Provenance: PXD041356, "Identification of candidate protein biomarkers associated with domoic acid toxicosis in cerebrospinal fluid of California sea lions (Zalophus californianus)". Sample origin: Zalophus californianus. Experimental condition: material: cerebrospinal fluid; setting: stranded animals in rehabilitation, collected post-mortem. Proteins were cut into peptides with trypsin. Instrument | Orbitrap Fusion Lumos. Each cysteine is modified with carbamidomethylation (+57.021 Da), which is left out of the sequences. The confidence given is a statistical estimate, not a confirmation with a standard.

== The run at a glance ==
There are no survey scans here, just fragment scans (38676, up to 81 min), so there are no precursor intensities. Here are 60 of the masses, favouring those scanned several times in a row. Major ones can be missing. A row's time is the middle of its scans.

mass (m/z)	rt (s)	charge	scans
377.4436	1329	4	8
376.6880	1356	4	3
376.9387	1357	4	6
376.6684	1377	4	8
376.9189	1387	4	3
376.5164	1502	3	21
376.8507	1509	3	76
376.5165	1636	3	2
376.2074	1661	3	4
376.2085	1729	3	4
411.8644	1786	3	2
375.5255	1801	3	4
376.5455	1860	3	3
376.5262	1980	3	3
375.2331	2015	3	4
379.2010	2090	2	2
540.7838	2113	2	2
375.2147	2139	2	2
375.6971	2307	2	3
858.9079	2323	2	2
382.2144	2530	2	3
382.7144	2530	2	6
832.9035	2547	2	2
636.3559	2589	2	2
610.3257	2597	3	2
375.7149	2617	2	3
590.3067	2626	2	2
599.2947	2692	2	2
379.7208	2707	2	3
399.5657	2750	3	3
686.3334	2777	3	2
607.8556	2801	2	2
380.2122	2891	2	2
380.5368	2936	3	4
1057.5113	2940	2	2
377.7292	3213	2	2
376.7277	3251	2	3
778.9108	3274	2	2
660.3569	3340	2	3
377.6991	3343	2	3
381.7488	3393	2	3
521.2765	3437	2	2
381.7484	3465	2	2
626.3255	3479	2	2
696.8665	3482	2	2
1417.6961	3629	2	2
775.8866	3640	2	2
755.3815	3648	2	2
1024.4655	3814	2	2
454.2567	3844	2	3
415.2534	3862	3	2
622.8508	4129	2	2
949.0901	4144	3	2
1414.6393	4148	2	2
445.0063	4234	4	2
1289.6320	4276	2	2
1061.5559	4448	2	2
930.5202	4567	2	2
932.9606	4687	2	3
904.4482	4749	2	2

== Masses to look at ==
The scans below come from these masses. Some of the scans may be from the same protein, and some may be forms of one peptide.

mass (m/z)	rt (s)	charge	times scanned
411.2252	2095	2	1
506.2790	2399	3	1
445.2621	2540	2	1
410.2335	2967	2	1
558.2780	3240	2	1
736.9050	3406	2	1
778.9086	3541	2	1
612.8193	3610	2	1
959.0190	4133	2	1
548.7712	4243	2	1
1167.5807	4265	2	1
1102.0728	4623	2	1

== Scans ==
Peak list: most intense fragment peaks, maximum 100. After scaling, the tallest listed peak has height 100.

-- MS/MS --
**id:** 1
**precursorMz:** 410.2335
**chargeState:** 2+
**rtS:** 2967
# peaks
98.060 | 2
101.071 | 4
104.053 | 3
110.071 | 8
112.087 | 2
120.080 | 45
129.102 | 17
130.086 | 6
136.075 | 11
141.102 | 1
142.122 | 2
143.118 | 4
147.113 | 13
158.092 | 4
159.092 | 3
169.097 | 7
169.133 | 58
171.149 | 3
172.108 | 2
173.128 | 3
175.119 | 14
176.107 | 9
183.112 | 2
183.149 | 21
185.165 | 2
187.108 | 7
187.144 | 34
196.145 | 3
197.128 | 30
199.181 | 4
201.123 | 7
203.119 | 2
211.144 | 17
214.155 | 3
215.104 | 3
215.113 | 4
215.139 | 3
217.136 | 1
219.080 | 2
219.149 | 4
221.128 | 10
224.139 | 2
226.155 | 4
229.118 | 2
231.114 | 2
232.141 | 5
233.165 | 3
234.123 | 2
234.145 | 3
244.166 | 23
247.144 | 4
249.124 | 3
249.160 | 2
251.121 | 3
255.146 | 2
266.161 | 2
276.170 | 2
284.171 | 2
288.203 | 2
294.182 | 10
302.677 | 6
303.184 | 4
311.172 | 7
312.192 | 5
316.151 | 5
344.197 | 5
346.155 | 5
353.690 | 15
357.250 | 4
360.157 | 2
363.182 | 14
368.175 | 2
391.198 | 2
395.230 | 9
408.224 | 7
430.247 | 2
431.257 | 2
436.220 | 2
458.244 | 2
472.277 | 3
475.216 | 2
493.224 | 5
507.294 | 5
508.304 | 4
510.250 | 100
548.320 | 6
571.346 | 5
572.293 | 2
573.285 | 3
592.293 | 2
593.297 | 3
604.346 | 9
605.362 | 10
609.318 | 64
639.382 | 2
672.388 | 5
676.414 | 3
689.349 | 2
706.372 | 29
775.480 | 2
Labelled peaks: y(4)+ at 510.250, y(5)+ at 609.318, internal PV-CO at 169.133, imm F at 120.080, internal PV at 197.128, y(6)+ at 706.372, a(2)+ at 183.149, b(2)+ at 211.144, y(6)++ at 353.690, y(1)+ at 175.119, y(3)+ at 363.182, internal PVF at 344.197, y(2)+ at 232.141, y(3)-NH3+ at 346.155, y(4)-NH3+ at 493.224, internal VF-CO at 219.149, internal VF at 247.144, y(1)-NH3+ at 158.092, y(2)-NH3+ at 215.113, imm M at 104.053, y(5)-NH3+ at 592.293, imm R-NH3 at 112.087, y(6)-NH3+ at 689.349
Possible peptides:
1. LPVFMGR: 99%

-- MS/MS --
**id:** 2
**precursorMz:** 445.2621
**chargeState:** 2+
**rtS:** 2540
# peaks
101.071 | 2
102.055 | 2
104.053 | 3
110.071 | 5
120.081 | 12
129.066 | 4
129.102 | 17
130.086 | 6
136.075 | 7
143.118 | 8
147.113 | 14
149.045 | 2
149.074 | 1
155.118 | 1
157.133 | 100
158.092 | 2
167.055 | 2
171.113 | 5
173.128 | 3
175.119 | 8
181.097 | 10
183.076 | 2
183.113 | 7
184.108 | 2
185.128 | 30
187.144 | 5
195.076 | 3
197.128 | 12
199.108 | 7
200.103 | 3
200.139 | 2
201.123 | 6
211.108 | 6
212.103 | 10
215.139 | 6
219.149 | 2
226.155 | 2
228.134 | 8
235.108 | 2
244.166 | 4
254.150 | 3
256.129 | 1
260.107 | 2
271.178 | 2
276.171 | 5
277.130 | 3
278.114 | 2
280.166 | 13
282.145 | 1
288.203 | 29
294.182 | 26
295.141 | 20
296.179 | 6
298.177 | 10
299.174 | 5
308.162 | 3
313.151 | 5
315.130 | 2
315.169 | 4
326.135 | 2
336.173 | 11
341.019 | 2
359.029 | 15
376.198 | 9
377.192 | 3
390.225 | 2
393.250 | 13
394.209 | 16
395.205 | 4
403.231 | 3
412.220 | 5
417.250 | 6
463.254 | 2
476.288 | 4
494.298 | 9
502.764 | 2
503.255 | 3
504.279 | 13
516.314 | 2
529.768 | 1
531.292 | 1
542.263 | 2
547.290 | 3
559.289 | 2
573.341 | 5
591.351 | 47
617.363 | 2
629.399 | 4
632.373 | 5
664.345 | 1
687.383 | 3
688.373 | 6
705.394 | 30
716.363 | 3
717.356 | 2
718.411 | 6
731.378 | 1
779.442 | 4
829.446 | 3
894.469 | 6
Labelled peaks: a(2)+ at 157.133, y(5)+ at 591.351, y(6)+ at 705.394, b(2)+ at 185.128, y(2)+ at 294.182, internal NPT-H2O at 295.141, y(1)-H2O+ at 129.102, y(1)+ at 147.113, y(3)+ at 393.250, internal PTV-H2O at 280.166, imm F at 120.081, internal PTV at 298.177, internal PT-H2O at 181.097, internal NP at 212.103, y(4)+ at 494.298, internal LN at 228.134, internal PT at 199.108, internal TV-H2O at 183.113, y(5)++ at 296.179, y(1)-NH3+ at 130.086, internal TV at 201.123, y(6)-NH3+ at 688.373, internal NPT at 313.151, internal PT-CO at 171.113, b(3)+ at 299.174, y(5)-H2O+ at 573.341, y(2)-H2O+ at 276.171, internal NPTV at 412.220, y(4)-H2O+ at 476.288, y(6)-H2O+ at 687.383, internal TV-CO at 173.128, internal NP-CO at 184.108, a(3)+ at 271.178, internal LN-CO at 200.139, b(3)-NH3+ at 282.145
Possible peptides:
1. ALNPTVFK: 99%

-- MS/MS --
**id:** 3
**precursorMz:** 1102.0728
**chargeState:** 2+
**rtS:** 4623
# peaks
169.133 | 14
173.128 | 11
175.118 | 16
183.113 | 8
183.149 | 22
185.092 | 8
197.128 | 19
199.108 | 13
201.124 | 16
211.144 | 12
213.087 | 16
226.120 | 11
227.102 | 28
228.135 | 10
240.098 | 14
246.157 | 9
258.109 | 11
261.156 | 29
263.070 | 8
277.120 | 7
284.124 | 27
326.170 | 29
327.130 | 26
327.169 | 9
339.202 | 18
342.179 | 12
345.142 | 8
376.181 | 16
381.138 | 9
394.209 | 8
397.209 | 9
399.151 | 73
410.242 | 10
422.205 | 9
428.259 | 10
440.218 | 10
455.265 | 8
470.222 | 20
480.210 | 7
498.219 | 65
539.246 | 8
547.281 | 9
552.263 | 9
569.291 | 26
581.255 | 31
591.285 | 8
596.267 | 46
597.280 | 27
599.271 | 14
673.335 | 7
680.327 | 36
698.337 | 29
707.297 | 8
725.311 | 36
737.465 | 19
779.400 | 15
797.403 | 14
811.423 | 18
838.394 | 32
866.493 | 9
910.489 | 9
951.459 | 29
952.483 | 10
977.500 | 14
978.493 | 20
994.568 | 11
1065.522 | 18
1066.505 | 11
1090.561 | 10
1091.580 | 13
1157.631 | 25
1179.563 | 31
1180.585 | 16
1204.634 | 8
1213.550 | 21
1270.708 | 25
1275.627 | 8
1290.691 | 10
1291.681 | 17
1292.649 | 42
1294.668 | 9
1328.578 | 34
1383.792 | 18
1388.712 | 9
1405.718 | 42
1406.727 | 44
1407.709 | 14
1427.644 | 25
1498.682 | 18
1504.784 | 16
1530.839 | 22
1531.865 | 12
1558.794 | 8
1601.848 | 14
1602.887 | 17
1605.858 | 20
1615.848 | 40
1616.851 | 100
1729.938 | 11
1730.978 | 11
Labelled peaks: none
Possible peptides: unidentified
A peptide near this m/z would explain some peaks: VPEGDVTVILNNLLEGYDNK/2 at m/z 1101.57, with b(2)+ at 197.128, y(2)+ at 261.156, b(3)+ at 326.170, y(3)+ at 376.181, b(5)+ at 498.219, y(4)+ at 539.246, y(5)+ at 596.267, b(7)+ at 698.337, y(6)+ at 725.311, b(8)+ at 797.403, y(7)+ at 838.394, b(9)+ at 910.489, y(9)+ at 1065.522, y(10)+ at 1179.563, y(11)+ at 1292.649, y(14)+ at 1605.858

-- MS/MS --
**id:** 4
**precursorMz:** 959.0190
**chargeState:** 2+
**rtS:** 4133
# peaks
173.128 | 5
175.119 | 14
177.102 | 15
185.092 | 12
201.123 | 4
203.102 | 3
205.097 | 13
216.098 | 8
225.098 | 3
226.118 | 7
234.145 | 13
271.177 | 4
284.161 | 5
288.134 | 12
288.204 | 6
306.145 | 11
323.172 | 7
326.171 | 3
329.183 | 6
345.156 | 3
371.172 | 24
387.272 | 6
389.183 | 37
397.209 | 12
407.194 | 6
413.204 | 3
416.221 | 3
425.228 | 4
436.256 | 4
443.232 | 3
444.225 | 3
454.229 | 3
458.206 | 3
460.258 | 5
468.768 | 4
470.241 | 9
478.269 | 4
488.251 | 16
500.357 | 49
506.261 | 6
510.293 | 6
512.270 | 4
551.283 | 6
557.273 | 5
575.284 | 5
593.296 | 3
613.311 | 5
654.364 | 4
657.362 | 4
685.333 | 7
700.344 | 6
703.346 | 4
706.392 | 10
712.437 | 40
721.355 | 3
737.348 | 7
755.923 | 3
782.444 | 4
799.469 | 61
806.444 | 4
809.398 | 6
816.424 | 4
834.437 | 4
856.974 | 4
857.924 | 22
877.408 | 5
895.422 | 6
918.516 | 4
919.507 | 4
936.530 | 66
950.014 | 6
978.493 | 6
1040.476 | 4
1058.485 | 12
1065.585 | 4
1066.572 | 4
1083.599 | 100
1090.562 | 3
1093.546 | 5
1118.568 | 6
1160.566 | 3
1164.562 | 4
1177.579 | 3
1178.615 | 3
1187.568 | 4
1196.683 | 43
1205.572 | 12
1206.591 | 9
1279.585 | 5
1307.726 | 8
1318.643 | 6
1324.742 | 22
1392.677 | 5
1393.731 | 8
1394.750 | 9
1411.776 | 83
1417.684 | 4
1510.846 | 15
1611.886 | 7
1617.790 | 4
Labelled peaks: y(9)+ at 1083.599, y(12)+ at 1411.776, y(8)+ at 936.530, y(7)+ at 799.469, y(4)+ at 500.357, y(10)+ at 1196.683, y(6)+ at 712.437, b(4)-H2O+ at 389.183, y(11)+ at 1324.742, b(5)-H2O+ at 488.251, y(13)+ at 1510.846, a(2)+ at 177.102, y(1)+ at 175.119, b(2)+ at 205.097, internal SP at 185.092, b(3)-H2O+ at 288.134, b(3)+ at 306.145, y(12)++ at 706.392, y(12)-NH3+ at 1394.750, internal SQ at 216.098, y(11)-NH3+ at 1307.726, y(14)+ at 1611.886, b(10)+ at 1118.568, y(3)+ at 387.272, b(4)+ at 407.194, b(5)+ at 506.261, internal SQI at 329.183, precursor-H2O++ at 950.014, y(2)+ at 288.204, b(13)-H2O++ at 700.344, b(6)-H2O+ at 575.284, internal TV-CO at 173.128, y(8)-NH3++ at 460.258, y(2)-NH3+ at 271.177, y(8)-NH3+ at 919.507, y(14)++ at 806.444, y(9)-NH3+ at 1066.572, y(8)++ at 468.768, b(7)-H2O+ at 703.346, a(5)+ at 478.269, internal TV at 201.123, y(11)-NH3++ at 654.364, b(8)-H2O+ at 816.424, y(7)-NH3+ at 782.444, y(15)++ at 856.974, b(13)+ at 1417.684, b(8)+ at 834.437, y(8)-H2O+ at 918.516, y(9)-H2O+ at 1065.585, internal TT at 203.102, y(13)++ at 755.923, internal HS at 225.098, b(7)+ at 721.355, internal SPDL at 413.204, internal PDL at 326.171, b(6)+ at 593.296
Possible peptides:
1. GFTTVSQIFHSPDLVIR: 99%

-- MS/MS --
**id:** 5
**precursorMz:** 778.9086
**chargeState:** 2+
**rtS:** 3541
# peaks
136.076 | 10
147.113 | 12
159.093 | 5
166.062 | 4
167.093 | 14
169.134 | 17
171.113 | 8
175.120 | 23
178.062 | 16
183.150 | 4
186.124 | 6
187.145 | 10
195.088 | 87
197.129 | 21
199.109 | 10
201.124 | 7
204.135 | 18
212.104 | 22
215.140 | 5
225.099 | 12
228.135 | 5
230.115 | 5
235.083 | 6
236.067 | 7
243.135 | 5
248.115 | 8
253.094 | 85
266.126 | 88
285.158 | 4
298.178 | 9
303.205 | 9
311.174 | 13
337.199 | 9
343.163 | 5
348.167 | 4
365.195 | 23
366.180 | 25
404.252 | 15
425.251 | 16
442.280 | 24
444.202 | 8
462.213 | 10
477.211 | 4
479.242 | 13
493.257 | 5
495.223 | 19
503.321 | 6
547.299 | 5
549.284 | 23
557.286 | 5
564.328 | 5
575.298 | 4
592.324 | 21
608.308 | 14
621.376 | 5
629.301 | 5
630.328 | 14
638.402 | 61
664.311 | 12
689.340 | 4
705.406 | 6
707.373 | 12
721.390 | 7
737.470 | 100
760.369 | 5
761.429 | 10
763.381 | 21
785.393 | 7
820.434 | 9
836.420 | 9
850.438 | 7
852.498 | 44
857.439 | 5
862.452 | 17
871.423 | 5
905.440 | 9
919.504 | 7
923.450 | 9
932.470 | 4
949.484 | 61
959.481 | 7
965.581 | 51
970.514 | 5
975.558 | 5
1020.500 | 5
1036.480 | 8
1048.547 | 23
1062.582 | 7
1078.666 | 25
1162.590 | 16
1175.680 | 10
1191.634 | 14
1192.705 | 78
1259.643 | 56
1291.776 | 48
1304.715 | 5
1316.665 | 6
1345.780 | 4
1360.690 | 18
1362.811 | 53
Labelled peaks: b(2)+ at 253.094, b(3)+ at 366.180, b(4)+ at 495.223, y(2)+ at 204.135, y(4)+ at 404.252, b(5)+ at 608.308, y(11)+ at 1191.634, y(1)+ at 147.113, a(2)+ at 225.099, b(6)+ at 707.373, b(8)-H2O+ at 905.440, b(7)+ at 836.420, b(8)+ at 923.450, y(3)+ at 303.205, b(9)-H2O+ at 1036.480, y(8)+ at 850.438, y(10)+ at 1062.582, y(7)+ at 721.390, y(2)-H2O+ at 186.124, b(2)-H2O+ at 235.083, y(5)+ at 503.321, y(12)+ at 1304.715, b(4)-H2O+ at 477.211, b(3)-H2O+ at 348.167, y(9)-NH3+ at 932.470
Possible peptides:
1. DHIELVESMVTVGK: 99%
Further peaks fit a co-eluting peptide: GHAVNLLDVPVPVAR/2 at m/z 778.95, with y(1)+ at 175.120, b(2)+ at 195.088, b(3)+ at 266.126, b(4)+ at 365.195, y(4)+ at 442.280, b(5)+ at 479.242, b(6)+ at 592.324, y(6)+ at 638.402, b(7)+ at 705.406, y(7)+ at 737.470, b(8)+ at 820.434, y(8)+ at 852.498, b(9)+ at 919.504, y(9)+ at 965.581, y(10)+ at 1078.666, y(11)+ at 1192.705, y(12)+ at 1291.776, y(13)+ at 1362.811

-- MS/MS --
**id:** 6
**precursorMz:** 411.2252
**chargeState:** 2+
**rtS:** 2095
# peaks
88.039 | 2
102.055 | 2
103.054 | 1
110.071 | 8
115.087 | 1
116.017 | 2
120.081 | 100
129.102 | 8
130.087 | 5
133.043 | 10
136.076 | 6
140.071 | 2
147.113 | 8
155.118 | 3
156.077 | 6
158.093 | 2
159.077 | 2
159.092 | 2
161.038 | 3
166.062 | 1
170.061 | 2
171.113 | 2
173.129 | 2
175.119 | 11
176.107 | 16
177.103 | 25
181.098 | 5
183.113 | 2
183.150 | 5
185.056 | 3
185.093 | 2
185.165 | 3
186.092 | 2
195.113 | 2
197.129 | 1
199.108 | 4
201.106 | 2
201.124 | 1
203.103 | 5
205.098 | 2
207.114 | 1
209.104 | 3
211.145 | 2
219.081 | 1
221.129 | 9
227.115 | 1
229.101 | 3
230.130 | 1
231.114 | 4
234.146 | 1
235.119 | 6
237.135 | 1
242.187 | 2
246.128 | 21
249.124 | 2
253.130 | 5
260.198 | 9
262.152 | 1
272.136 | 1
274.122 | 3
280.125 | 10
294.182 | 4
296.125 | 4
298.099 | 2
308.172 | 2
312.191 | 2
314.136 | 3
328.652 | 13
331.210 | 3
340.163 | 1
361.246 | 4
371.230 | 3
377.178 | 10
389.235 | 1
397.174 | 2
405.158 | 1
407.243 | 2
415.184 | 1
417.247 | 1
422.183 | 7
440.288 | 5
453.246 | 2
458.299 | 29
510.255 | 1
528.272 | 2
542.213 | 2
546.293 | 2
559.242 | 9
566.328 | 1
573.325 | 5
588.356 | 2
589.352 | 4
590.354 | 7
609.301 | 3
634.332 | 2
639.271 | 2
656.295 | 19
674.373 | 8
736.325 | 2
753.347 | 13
Labelled peaks: imm F at 120.081, y(4)+ at 458.299, a(2)+ at 221.129, y(2)+ at 260.198, y(6)+ at 674.373, y(1)+ at 147.113, y(1)-H2O+ at 129.102, y(5)+ at 573.325, y(4)-H2O+ at 440.288, y(1)-NH3+ at 130.087, internal PTL-H2O at 294.182, y(3)+ at 361.246, internal TDP-H2O at 296.125, b(2)-H2O+ at 231.114, internal TDP at 314.136, internal PTL at 312.191, b(2)+ at 249.124, y(2)-H2O+ at 242.187, imm D at 88.039, internal TDPT at 415.184
Possible peptides:
1. FTDPTLK: 99%

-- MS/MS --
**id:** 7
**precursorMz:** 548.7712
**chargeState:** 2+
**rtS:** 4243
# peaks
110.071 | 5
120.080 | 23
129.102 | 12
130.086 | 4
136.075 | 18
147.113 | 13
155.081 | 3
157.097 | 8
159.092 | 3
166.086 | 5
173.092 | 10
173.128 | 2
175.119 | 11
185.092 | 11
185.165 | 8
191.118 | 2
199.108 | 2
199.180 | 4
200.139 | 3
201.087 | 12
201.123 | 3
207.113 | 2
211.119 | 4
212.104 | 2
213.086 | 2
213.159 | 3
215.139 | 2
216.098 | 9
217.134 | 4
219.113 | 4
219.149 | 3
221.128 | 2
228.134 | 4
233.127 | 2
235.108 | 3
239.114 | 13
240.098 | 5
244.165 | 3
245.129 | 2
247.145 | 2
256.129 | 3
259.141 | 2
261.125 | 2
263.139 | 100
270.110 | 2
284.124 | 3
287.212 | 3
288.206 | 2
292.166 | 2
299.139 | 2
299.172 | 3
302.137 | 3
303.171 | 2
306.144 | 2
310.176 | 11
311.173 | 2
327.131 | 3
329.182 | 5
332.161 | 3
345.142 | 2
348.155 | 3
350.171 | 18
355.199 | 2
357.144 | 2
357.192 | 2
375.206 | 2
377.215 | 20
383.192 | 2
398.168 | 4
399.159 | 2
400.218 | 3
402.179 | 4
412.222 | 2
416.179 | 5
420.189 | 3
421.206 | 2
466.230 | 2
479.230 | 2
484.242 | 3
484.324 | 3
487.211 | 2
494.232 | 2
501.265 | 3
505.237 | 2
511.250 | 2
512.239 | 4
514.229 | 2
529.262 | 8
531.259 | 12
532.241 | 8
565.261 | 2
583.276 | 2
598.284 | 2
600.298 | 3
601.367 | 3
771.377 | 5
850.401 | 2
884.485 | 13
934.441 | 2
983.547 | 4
Labelled peaks: y(2)+ at 263.139, imm F at 120.080, y(3)+ at 350.171, b(2)+ at 201.087, a(2)+ at 173.092, b(5)+ at 529.262, internal TNI at 329.182, b(4)+ at 416.179, y(1)+ at 166.086, b(4)-H2O+ at 398.168, b(5)-NH3+ at 512.239, internal ETN-H2O at 327.131, b(6)+ at 600.298, b(3)-H2O+ at 284.124, a(5)+ at 501.265, y(3)-H2O+ at 332.161, internal NIA at 299.172, internal TNIA at 400.218, b(3)+ at 302.137, y(2)-H2O+ at 245.129, b(5)-H2O+ at 511.250, b(6)-NH3+ at 583.276, y(4)-H2O+ at 479.230, internal AFS at 306.144, internal TNI-H2O at 311.173, internal ETN at 345.142
Possible peptides:
1. AETNIAFSPF: 99%

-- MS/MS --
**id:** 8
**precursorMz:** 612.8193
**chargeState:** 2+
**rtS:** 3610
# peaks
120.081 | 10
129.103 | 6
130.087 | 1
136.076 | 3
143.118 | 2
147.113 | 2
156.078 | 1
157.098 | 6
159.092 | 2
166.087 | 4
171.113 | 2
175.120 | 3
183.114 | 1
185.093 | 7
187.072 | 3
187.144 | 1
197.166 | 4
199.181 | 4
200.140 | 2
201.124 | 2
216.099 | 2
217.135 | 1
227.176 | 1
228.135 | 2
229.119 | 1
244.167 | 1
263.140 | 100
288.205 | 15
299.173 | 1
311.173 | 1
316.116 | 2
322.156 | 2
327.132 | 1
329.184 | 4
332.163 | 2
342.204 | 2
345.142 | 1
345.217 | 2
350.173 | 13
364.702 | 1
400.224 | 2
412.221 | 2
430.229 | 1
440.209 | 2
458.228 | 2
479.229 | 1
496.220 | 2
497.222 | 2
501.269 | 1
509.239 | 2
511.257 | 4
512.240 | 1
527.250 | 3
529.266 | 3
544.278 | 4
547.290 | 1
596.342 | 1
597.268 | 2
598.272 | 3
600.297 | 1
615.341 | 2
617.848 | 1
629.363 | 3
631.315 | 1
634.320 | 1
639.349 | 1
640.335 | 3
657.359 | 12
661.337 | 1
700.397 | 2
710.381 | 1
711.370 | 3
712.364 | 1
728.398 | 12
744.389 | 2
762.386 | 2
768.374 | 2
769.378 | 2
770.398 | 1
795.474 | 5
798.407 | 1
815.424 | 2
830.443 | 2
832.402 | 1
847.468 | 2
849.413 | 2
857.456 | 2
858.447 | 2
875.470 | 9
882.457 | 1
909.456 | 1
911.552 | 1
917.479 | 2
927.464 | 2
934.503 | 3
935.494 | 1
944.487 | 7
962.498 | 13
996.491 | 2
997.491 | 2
Against scan 7, this peptide measures about 128.10 Da heavier. Shared peaks include that scan's y(1)+, y(2)+ and y(3)+. Moved by the same mass: scan 7's b(2)+ to 329.184 (b(3)+ here), b(3)+ to 430.229 (b(4)+ here), b(4)+ to 544.278 (b(5)+ here), b(5)+ to 657.359 (b(6)+ here), b(6)+ to 728.398 (b(7)+ here).
Labelled peaks: y(2)+ at 263.140, y(3)+ at 350.173, b(9)+ at 962.498, b(7)+ at 728.398, b(6)+ at 657.359, imm F at 120.081, b(8)+ at 875.470, internal SP at 185.093, b(9)-H2O+ at 944.487, internal SP-CO at 157.098, b(3)+ at 329.184, y(1)+ at 166.087, b(5)+ at 544.278, b(5)-NH3+ at 527.250, a(6)+ at 629.363, b(7)-NH3+ at 711.370, a(9)+ at 934.503, b(6)-NH3+ at 640.335, internal TNIA at 400.224, a(8)+ at 847.468, b(8)-H2O+ at 857.456, b(4)-H2O+ at 412.221, a(7)+ at 700.397, b(2)+ at 200.140, internal NI at 228.135, internal ETNI at 458.228, b(8)-NH3+ at 858.447, internal TN at 216.099, y(3)-H2O+ at 332.163, internal ETN at 345.142, b(7)-H2O+ at 710.381, b(4)+ at 430.229, internal NIA at 299.173, y(4)-H2O+ at 479.229, b(7)++ at 364.702, b(6)-H2O+ at 639.349, internal ETN-H2O at 327.132, b(2)-NH3+ at 183.114, b(3)-H2O+ at 311.173
Possible peptides:
1. KAETNIAFSPF: 99%

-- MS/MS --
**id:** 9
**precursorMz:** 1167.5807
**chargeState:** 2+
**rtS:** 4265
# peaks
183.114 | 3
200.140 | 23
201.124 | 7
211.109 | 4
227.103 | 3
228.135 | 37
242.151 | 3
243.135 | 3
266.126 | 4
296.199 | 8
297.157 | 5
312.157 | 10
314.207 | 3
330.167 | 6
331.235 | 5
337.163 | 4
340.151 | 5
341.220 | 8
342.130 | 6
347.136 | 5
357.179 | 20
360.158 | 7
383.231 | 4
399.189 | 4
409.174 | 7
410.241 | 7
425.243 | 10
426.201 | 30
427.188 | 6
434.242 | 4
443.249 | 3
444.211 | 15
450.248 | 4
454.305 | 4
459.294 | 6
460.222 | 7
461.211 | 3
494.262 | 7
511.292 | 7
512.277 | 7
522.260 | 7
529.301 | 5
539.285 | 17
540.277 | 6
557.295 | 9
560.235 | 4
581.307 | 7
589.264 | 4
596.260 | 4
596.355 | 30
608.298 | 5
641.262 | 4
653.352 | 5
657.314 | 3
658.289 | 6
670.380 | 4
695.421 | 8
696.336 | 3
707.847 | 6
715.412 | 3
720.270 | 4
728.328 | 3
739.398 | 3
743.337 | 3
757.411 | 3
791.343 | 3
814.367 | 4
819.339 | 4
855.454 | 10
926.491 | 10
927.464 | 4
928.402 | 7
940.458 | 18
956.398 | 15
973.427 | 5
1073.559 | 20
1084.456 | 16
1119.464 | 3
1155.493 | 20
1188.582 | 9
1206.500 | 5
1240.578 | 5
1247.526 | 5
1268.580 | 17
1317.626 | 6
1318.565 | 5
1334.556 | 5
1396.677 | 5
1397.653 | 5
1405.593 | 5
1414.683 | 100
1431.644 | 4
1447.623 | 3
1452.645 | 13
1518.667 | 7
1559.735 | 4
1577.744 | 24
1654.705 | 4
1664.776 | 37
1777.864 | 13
Labelled peaks: y(12)+ at 1414.683, y(14)+ at 1664.776, b(2)+ at 228.135, b(4)-H2O+ at 426.201, y(5)+ at 596.355, y(13)+ at 1577.744, a(2)+ at 200.140, y(9)+ at 1073.559, b(3)+ at 357.179, b(5)-H2O+ at 539.285, b(4)+ at 444.211, y(15)+ at 1777.864, y(7)+ at 855.454, internal LES-H2O at 312.157, y(8)+ at 926.491, b(5)+ at 557.295, y(10)+ at 1188.582, y(6)+ at 695.421, internal SL at 201.124, y(4)+ at 459.294, internal LES at 330.167, b(4)-NH3+ at 427.188, y(12)++ at 707.847, internal PED at 342.130, y(11)+ at 1317.626, y(12)-NH3+ at 1397.653, a(5)+ at 529.301, y(12)-H2O+ at 1396.677, y(3)+ at 331.235, b(6)-NH3+ at 653.352, b(3)-NH3+ at 340.151, internal HQ at 266.126, internal HQAL at 450.248, internal PEDFA at 560.235, internal PEDFAC at 720.270, internal HQA at 337.163, b(6)+ at 670.380, b(2)-NH3+ at 211.109, y(13)-H2O+ at 1559.735, internal LESL at 443.249, internal PE at 227.103, internal LE at 243.135, b(7)+ at 757.411, internal SL-H2O at 183.114, b(7)-H2O+ at 739.398, y(3)-NH3+ at 314.207
Possible peptides:
1. NLESLLSYPEDFACVHQALK: 99%

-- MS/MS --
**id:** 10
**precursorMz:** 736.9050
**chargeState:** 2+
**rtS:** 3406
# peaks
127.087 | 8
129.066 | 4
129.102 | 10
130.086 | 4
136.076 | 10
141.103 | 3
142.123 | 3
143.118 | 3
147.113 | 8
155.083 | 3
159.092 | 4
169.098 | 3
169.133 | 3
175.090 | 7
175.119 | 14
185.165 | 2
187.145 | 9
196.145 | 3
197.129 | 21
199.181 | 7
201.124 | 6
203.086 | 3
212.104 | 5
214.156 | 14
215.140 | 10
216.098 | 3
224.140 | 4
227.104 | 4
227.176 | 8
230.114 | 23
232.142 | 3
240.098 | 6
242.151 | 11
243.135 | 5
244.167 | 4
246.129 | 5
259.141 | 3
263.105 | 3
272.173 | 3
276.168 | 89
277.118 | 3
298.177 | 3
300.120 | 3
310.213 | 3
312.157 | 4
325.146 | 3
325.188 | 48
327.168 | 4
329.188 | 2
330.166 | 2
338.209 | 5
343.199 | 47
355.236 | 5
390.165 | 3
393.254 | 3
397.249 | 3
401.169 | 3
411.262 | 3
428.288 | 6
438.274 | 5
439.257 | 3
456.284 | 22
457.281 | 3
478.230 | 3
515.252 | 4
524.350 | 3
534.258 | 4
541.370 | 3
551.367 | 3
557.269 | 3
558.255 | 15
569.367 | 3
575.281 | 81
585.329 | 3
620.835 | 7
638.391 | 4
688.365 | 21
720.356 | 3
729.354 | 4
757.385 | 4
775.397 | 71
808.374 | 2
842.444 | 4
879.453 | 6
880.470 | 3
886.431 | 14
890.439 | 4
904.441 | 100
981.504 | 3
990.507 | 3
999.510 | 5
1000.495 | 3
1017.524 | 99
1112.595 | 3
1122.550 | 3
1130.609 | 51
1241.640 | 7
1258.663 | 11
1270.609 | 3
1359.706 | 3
Labelled peaks: y(8)+ at 904.441, y(9)+ at 1017.524, y(2)+ at 276.168, y(5)+ at 575.281, y(7)+ at 775.397, y(10)+ at 1130.609, b(3)-H2O+ at 325.188, b(3)+ at 343.199, internal TQ at 230.114, b(4)+ at 456.284, b(2)-H2O+ at 197.129, y(6)+ at 688.365, y(5)-NH3+ at 558.255, internal QL-CO at 214.156, y(8)-H2O+ at 886.431, y(1)+ at 175.119, internal QL at 242.151, y(11)+ at 1258.663, b(2)+ at 215.140, a(2)+ at 187.145, internal LL at 227.176, y(11)-NH3+ at 1241.640, y(11)-H2O++ at 620.835, internal LL-CO at 199.181, a(4)+ at 428.288, internal SL at 201.124, internal TQ-H2O at 212.104, internal QLL at 355.236, internal LE at 243.135, b(4)-H2O+ at 438.274, y(9)-H2O+ at 999.510, y(7)-H2O+ at 757.385, internal LES-H2O at 312.157, y(4)+ at 478.230, b(5)+ at 569.367, internal PSD at 300.120, internal PSDT at 401.169, b(4)-NH3+ at 439.257, y(5)-H2O+ at 557.269, y(9)-NH3+ at 1000.495, y(10)-H2O+ at 1112.595, y(12)+ at 1359.706, a(5)+ at 541.370, y(2)-NH3+ at 259.141, internal SLP at 298.177, internal LES at 330.166
Possible peptides:
1. ITQLLESLPSDTR: 99%

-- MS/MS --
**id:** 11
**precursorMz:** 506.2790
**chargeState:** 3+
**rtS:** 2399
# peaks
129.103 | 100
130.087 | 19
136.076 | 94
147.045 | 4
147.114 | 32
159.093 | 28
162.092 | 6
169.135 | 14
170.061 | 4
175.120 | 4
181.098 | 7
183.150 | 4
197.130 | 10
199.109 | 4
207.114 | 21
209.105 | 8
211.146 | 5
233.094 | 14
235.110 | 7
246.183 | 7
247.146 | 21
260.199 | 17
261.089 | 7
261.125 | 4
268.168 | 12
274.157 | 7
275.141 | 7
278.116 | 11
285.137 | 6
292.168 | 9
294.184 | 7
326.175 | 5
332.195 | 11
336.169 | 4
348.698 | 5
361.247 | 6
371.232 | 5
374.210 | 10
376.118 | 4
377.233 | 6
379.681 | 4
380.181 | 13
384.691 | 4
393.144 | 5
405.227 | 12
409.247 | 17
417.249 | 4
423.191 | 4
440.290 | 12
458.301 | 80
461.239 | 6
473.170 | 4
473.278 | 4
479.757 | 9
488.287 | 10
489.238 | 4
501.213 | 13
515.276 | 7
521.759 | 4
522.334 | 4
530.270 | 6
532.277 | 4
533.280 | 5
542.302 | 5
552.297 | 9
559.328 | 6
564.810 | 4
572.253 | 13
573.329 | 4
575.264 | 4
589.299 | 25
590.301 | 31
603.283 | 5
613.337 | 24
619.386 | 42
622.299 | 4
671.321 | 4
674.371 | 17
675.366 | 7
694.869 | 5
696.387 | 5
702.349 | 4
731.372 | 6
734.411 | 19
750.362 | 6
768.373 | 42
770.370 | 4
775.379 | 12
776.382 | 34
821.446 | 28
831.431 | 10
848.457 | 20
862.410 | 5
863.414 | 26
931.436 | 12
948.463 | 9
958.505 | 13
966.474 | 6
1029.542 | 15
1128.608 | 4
Compared with scan 6, this peptide measures about 695.38 Da heavier. Shared peaks include scan 6's y(1)+, y(2)+, y(3)+, y(4)+, y(5)+ and y(6)+.
Labelled peaks: y(1)-H2O+ at 129.103, imm Y at 136.076, y(4)+ at 458.301, y(1)+ at 147.114, y(7)+ at 821.446, y(11)++ at 613.337, y(1)-NH3+ at 130.087, y(2)+ at 260.199, y(6)+ at 674.371, y(9)+ at 1029.542, internal HFTD at 501.213, y(8)+ at 958.505, internal PVAH at 405.227, y(4)-H2O+ at 440.290, internal PVA at 268.168, b(4)+ at 488.287, y(8)++ at 479.757, b(2)+ at 292.168, internal PVAHF at 552.297, y(9)++ at 515.276, b(2)-H2O+ at 274.157, b(2)-NH3+ at 275.141, b(5)+ at 559.328, y(3)+ at 361.247, b(9)++ at 530.270, y(12)++ at 694.869, b(6)+ at 696.387, b(6)++ at 348.698, b(5)-NH3+ at 542.302, b(9)-NH3++ at 521.759, y(10)+ at 1128.608, y(5)+ at 573.329, y(10)++ at 564.810
Possible peptides:
1. KYPVAHFTDPTLK: 99%

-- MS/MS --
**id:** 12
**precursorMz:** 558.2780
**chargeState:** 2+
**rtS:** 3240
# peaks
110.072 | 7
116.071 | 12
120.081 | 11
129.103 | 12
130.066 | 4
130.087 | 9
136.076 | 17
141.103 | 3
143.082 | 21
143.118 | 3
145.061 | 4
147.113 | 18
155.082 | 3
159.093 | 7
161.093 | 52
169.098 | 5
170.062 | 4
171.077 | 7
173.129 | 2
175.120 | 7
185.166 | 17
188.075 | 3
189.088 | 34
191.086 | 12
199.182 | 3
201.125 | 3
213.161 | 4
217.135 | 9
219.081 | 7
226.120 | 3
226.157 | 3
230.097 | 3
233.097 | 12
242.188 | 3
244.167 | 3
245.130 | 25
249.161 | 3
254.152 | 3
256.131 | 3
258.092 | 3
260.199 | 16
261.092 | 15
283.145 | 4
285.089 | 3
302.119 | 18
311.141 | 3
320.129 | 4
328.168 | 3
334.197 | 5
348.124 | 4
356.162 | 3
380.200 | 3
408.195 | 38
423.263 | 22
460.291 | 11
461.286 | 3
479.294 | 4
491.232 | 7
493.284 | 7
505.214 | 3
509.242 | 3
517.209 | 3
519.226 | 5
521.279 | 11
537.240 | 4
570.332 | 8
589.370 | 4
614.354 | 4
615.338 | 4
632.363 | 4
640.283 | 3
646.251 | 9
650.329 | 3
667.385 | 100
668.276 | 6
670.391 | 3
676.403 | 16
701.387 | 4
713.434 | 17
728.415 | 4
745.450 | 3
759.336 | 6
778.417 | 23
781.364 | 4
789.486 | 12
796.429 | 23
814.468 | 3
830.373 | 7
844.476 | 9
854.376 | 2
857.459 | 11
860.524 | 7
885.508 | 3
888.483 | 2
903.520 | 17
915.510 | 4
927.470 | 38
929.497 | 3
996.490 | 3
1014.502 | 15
Labelled peaks: y(5)+ at 667.385, a(2)+ at 161.093, y(7)+ at 927.470, internal PFY at 408.195, b(2)+ at 189.088, internal PF at 245.130, y(6)-H2O+ at 778.417, y(6)+ at 796.429, y(3)+ at 423.263, y(1)+ at 147.113, b(3)-H2O+ at 302.119, imm Y at 136.076, y(2)+ at 260.199, y(8)+ at 1014.502, internal ME at 261.092, y(1)-H2O+ at 129.103, internal SM-CO at 191.086, internal ME-CO at 233.097, imm F at 120.081, internal PFYL at 521.279, y(1)-NH3+ at 130.087, internal PF-CO at 217.135, y(4)+ at 570.332, internal SM at 219.081, b(2)-H2O+ at 171.077, y(5)++ at 334.197, internal FY-CO at 283.145, internal EPFY at 537.240, b(3)+ at 320.129, internal SME at 348.124, internal FY at 311.141, y(8)-H2O+ at 996.490, internal MEPF at 505.214, y(2)-H2O+ at 242.188
Possible peptides:
1. TSMEPFYLK: 99%

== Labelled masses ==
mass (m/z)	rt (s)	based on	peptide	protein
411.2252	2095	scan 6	FTDPTLK	SERPING1
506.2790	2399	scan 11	KYPVAHFTDPTLK	SERPING1
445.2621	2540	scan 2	ALNPTVFK	SERPING1
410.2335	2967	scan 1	LPVFMGR	SERPING1
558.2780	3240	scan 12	TSMEPFYLK	SERPING1
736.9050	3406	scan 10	ITQLLESLPSDTR	SERPING1
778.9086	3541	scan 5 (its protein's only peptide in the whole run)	DHIELVESMVTVGK	HINT3 (rests on one peptide)
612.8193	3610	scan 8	KAETNIAFSPF	SERPING1
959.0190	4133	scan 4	GFTTVSQIFHSPDLVIR	SERPING1
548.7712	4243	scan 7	AETNIAFSPF	SERPING1
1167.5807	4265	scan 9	NLESLLSYPEDFACVHQALK	SERPING1
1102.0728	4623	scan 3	unknown	-

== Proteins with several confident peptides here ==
- Scans 1, 2, 4, 6, 7, 8, 9, 10, 11 and 12: 10 peptides of Plasma protease C1 inhibitor (SERPING1, A0A6J2BVP3). These scans cover residues 138-148, 168-187, 193-209, 250-262, 284-292, 305-317, 349-356 and 464-470 of its 476 residues.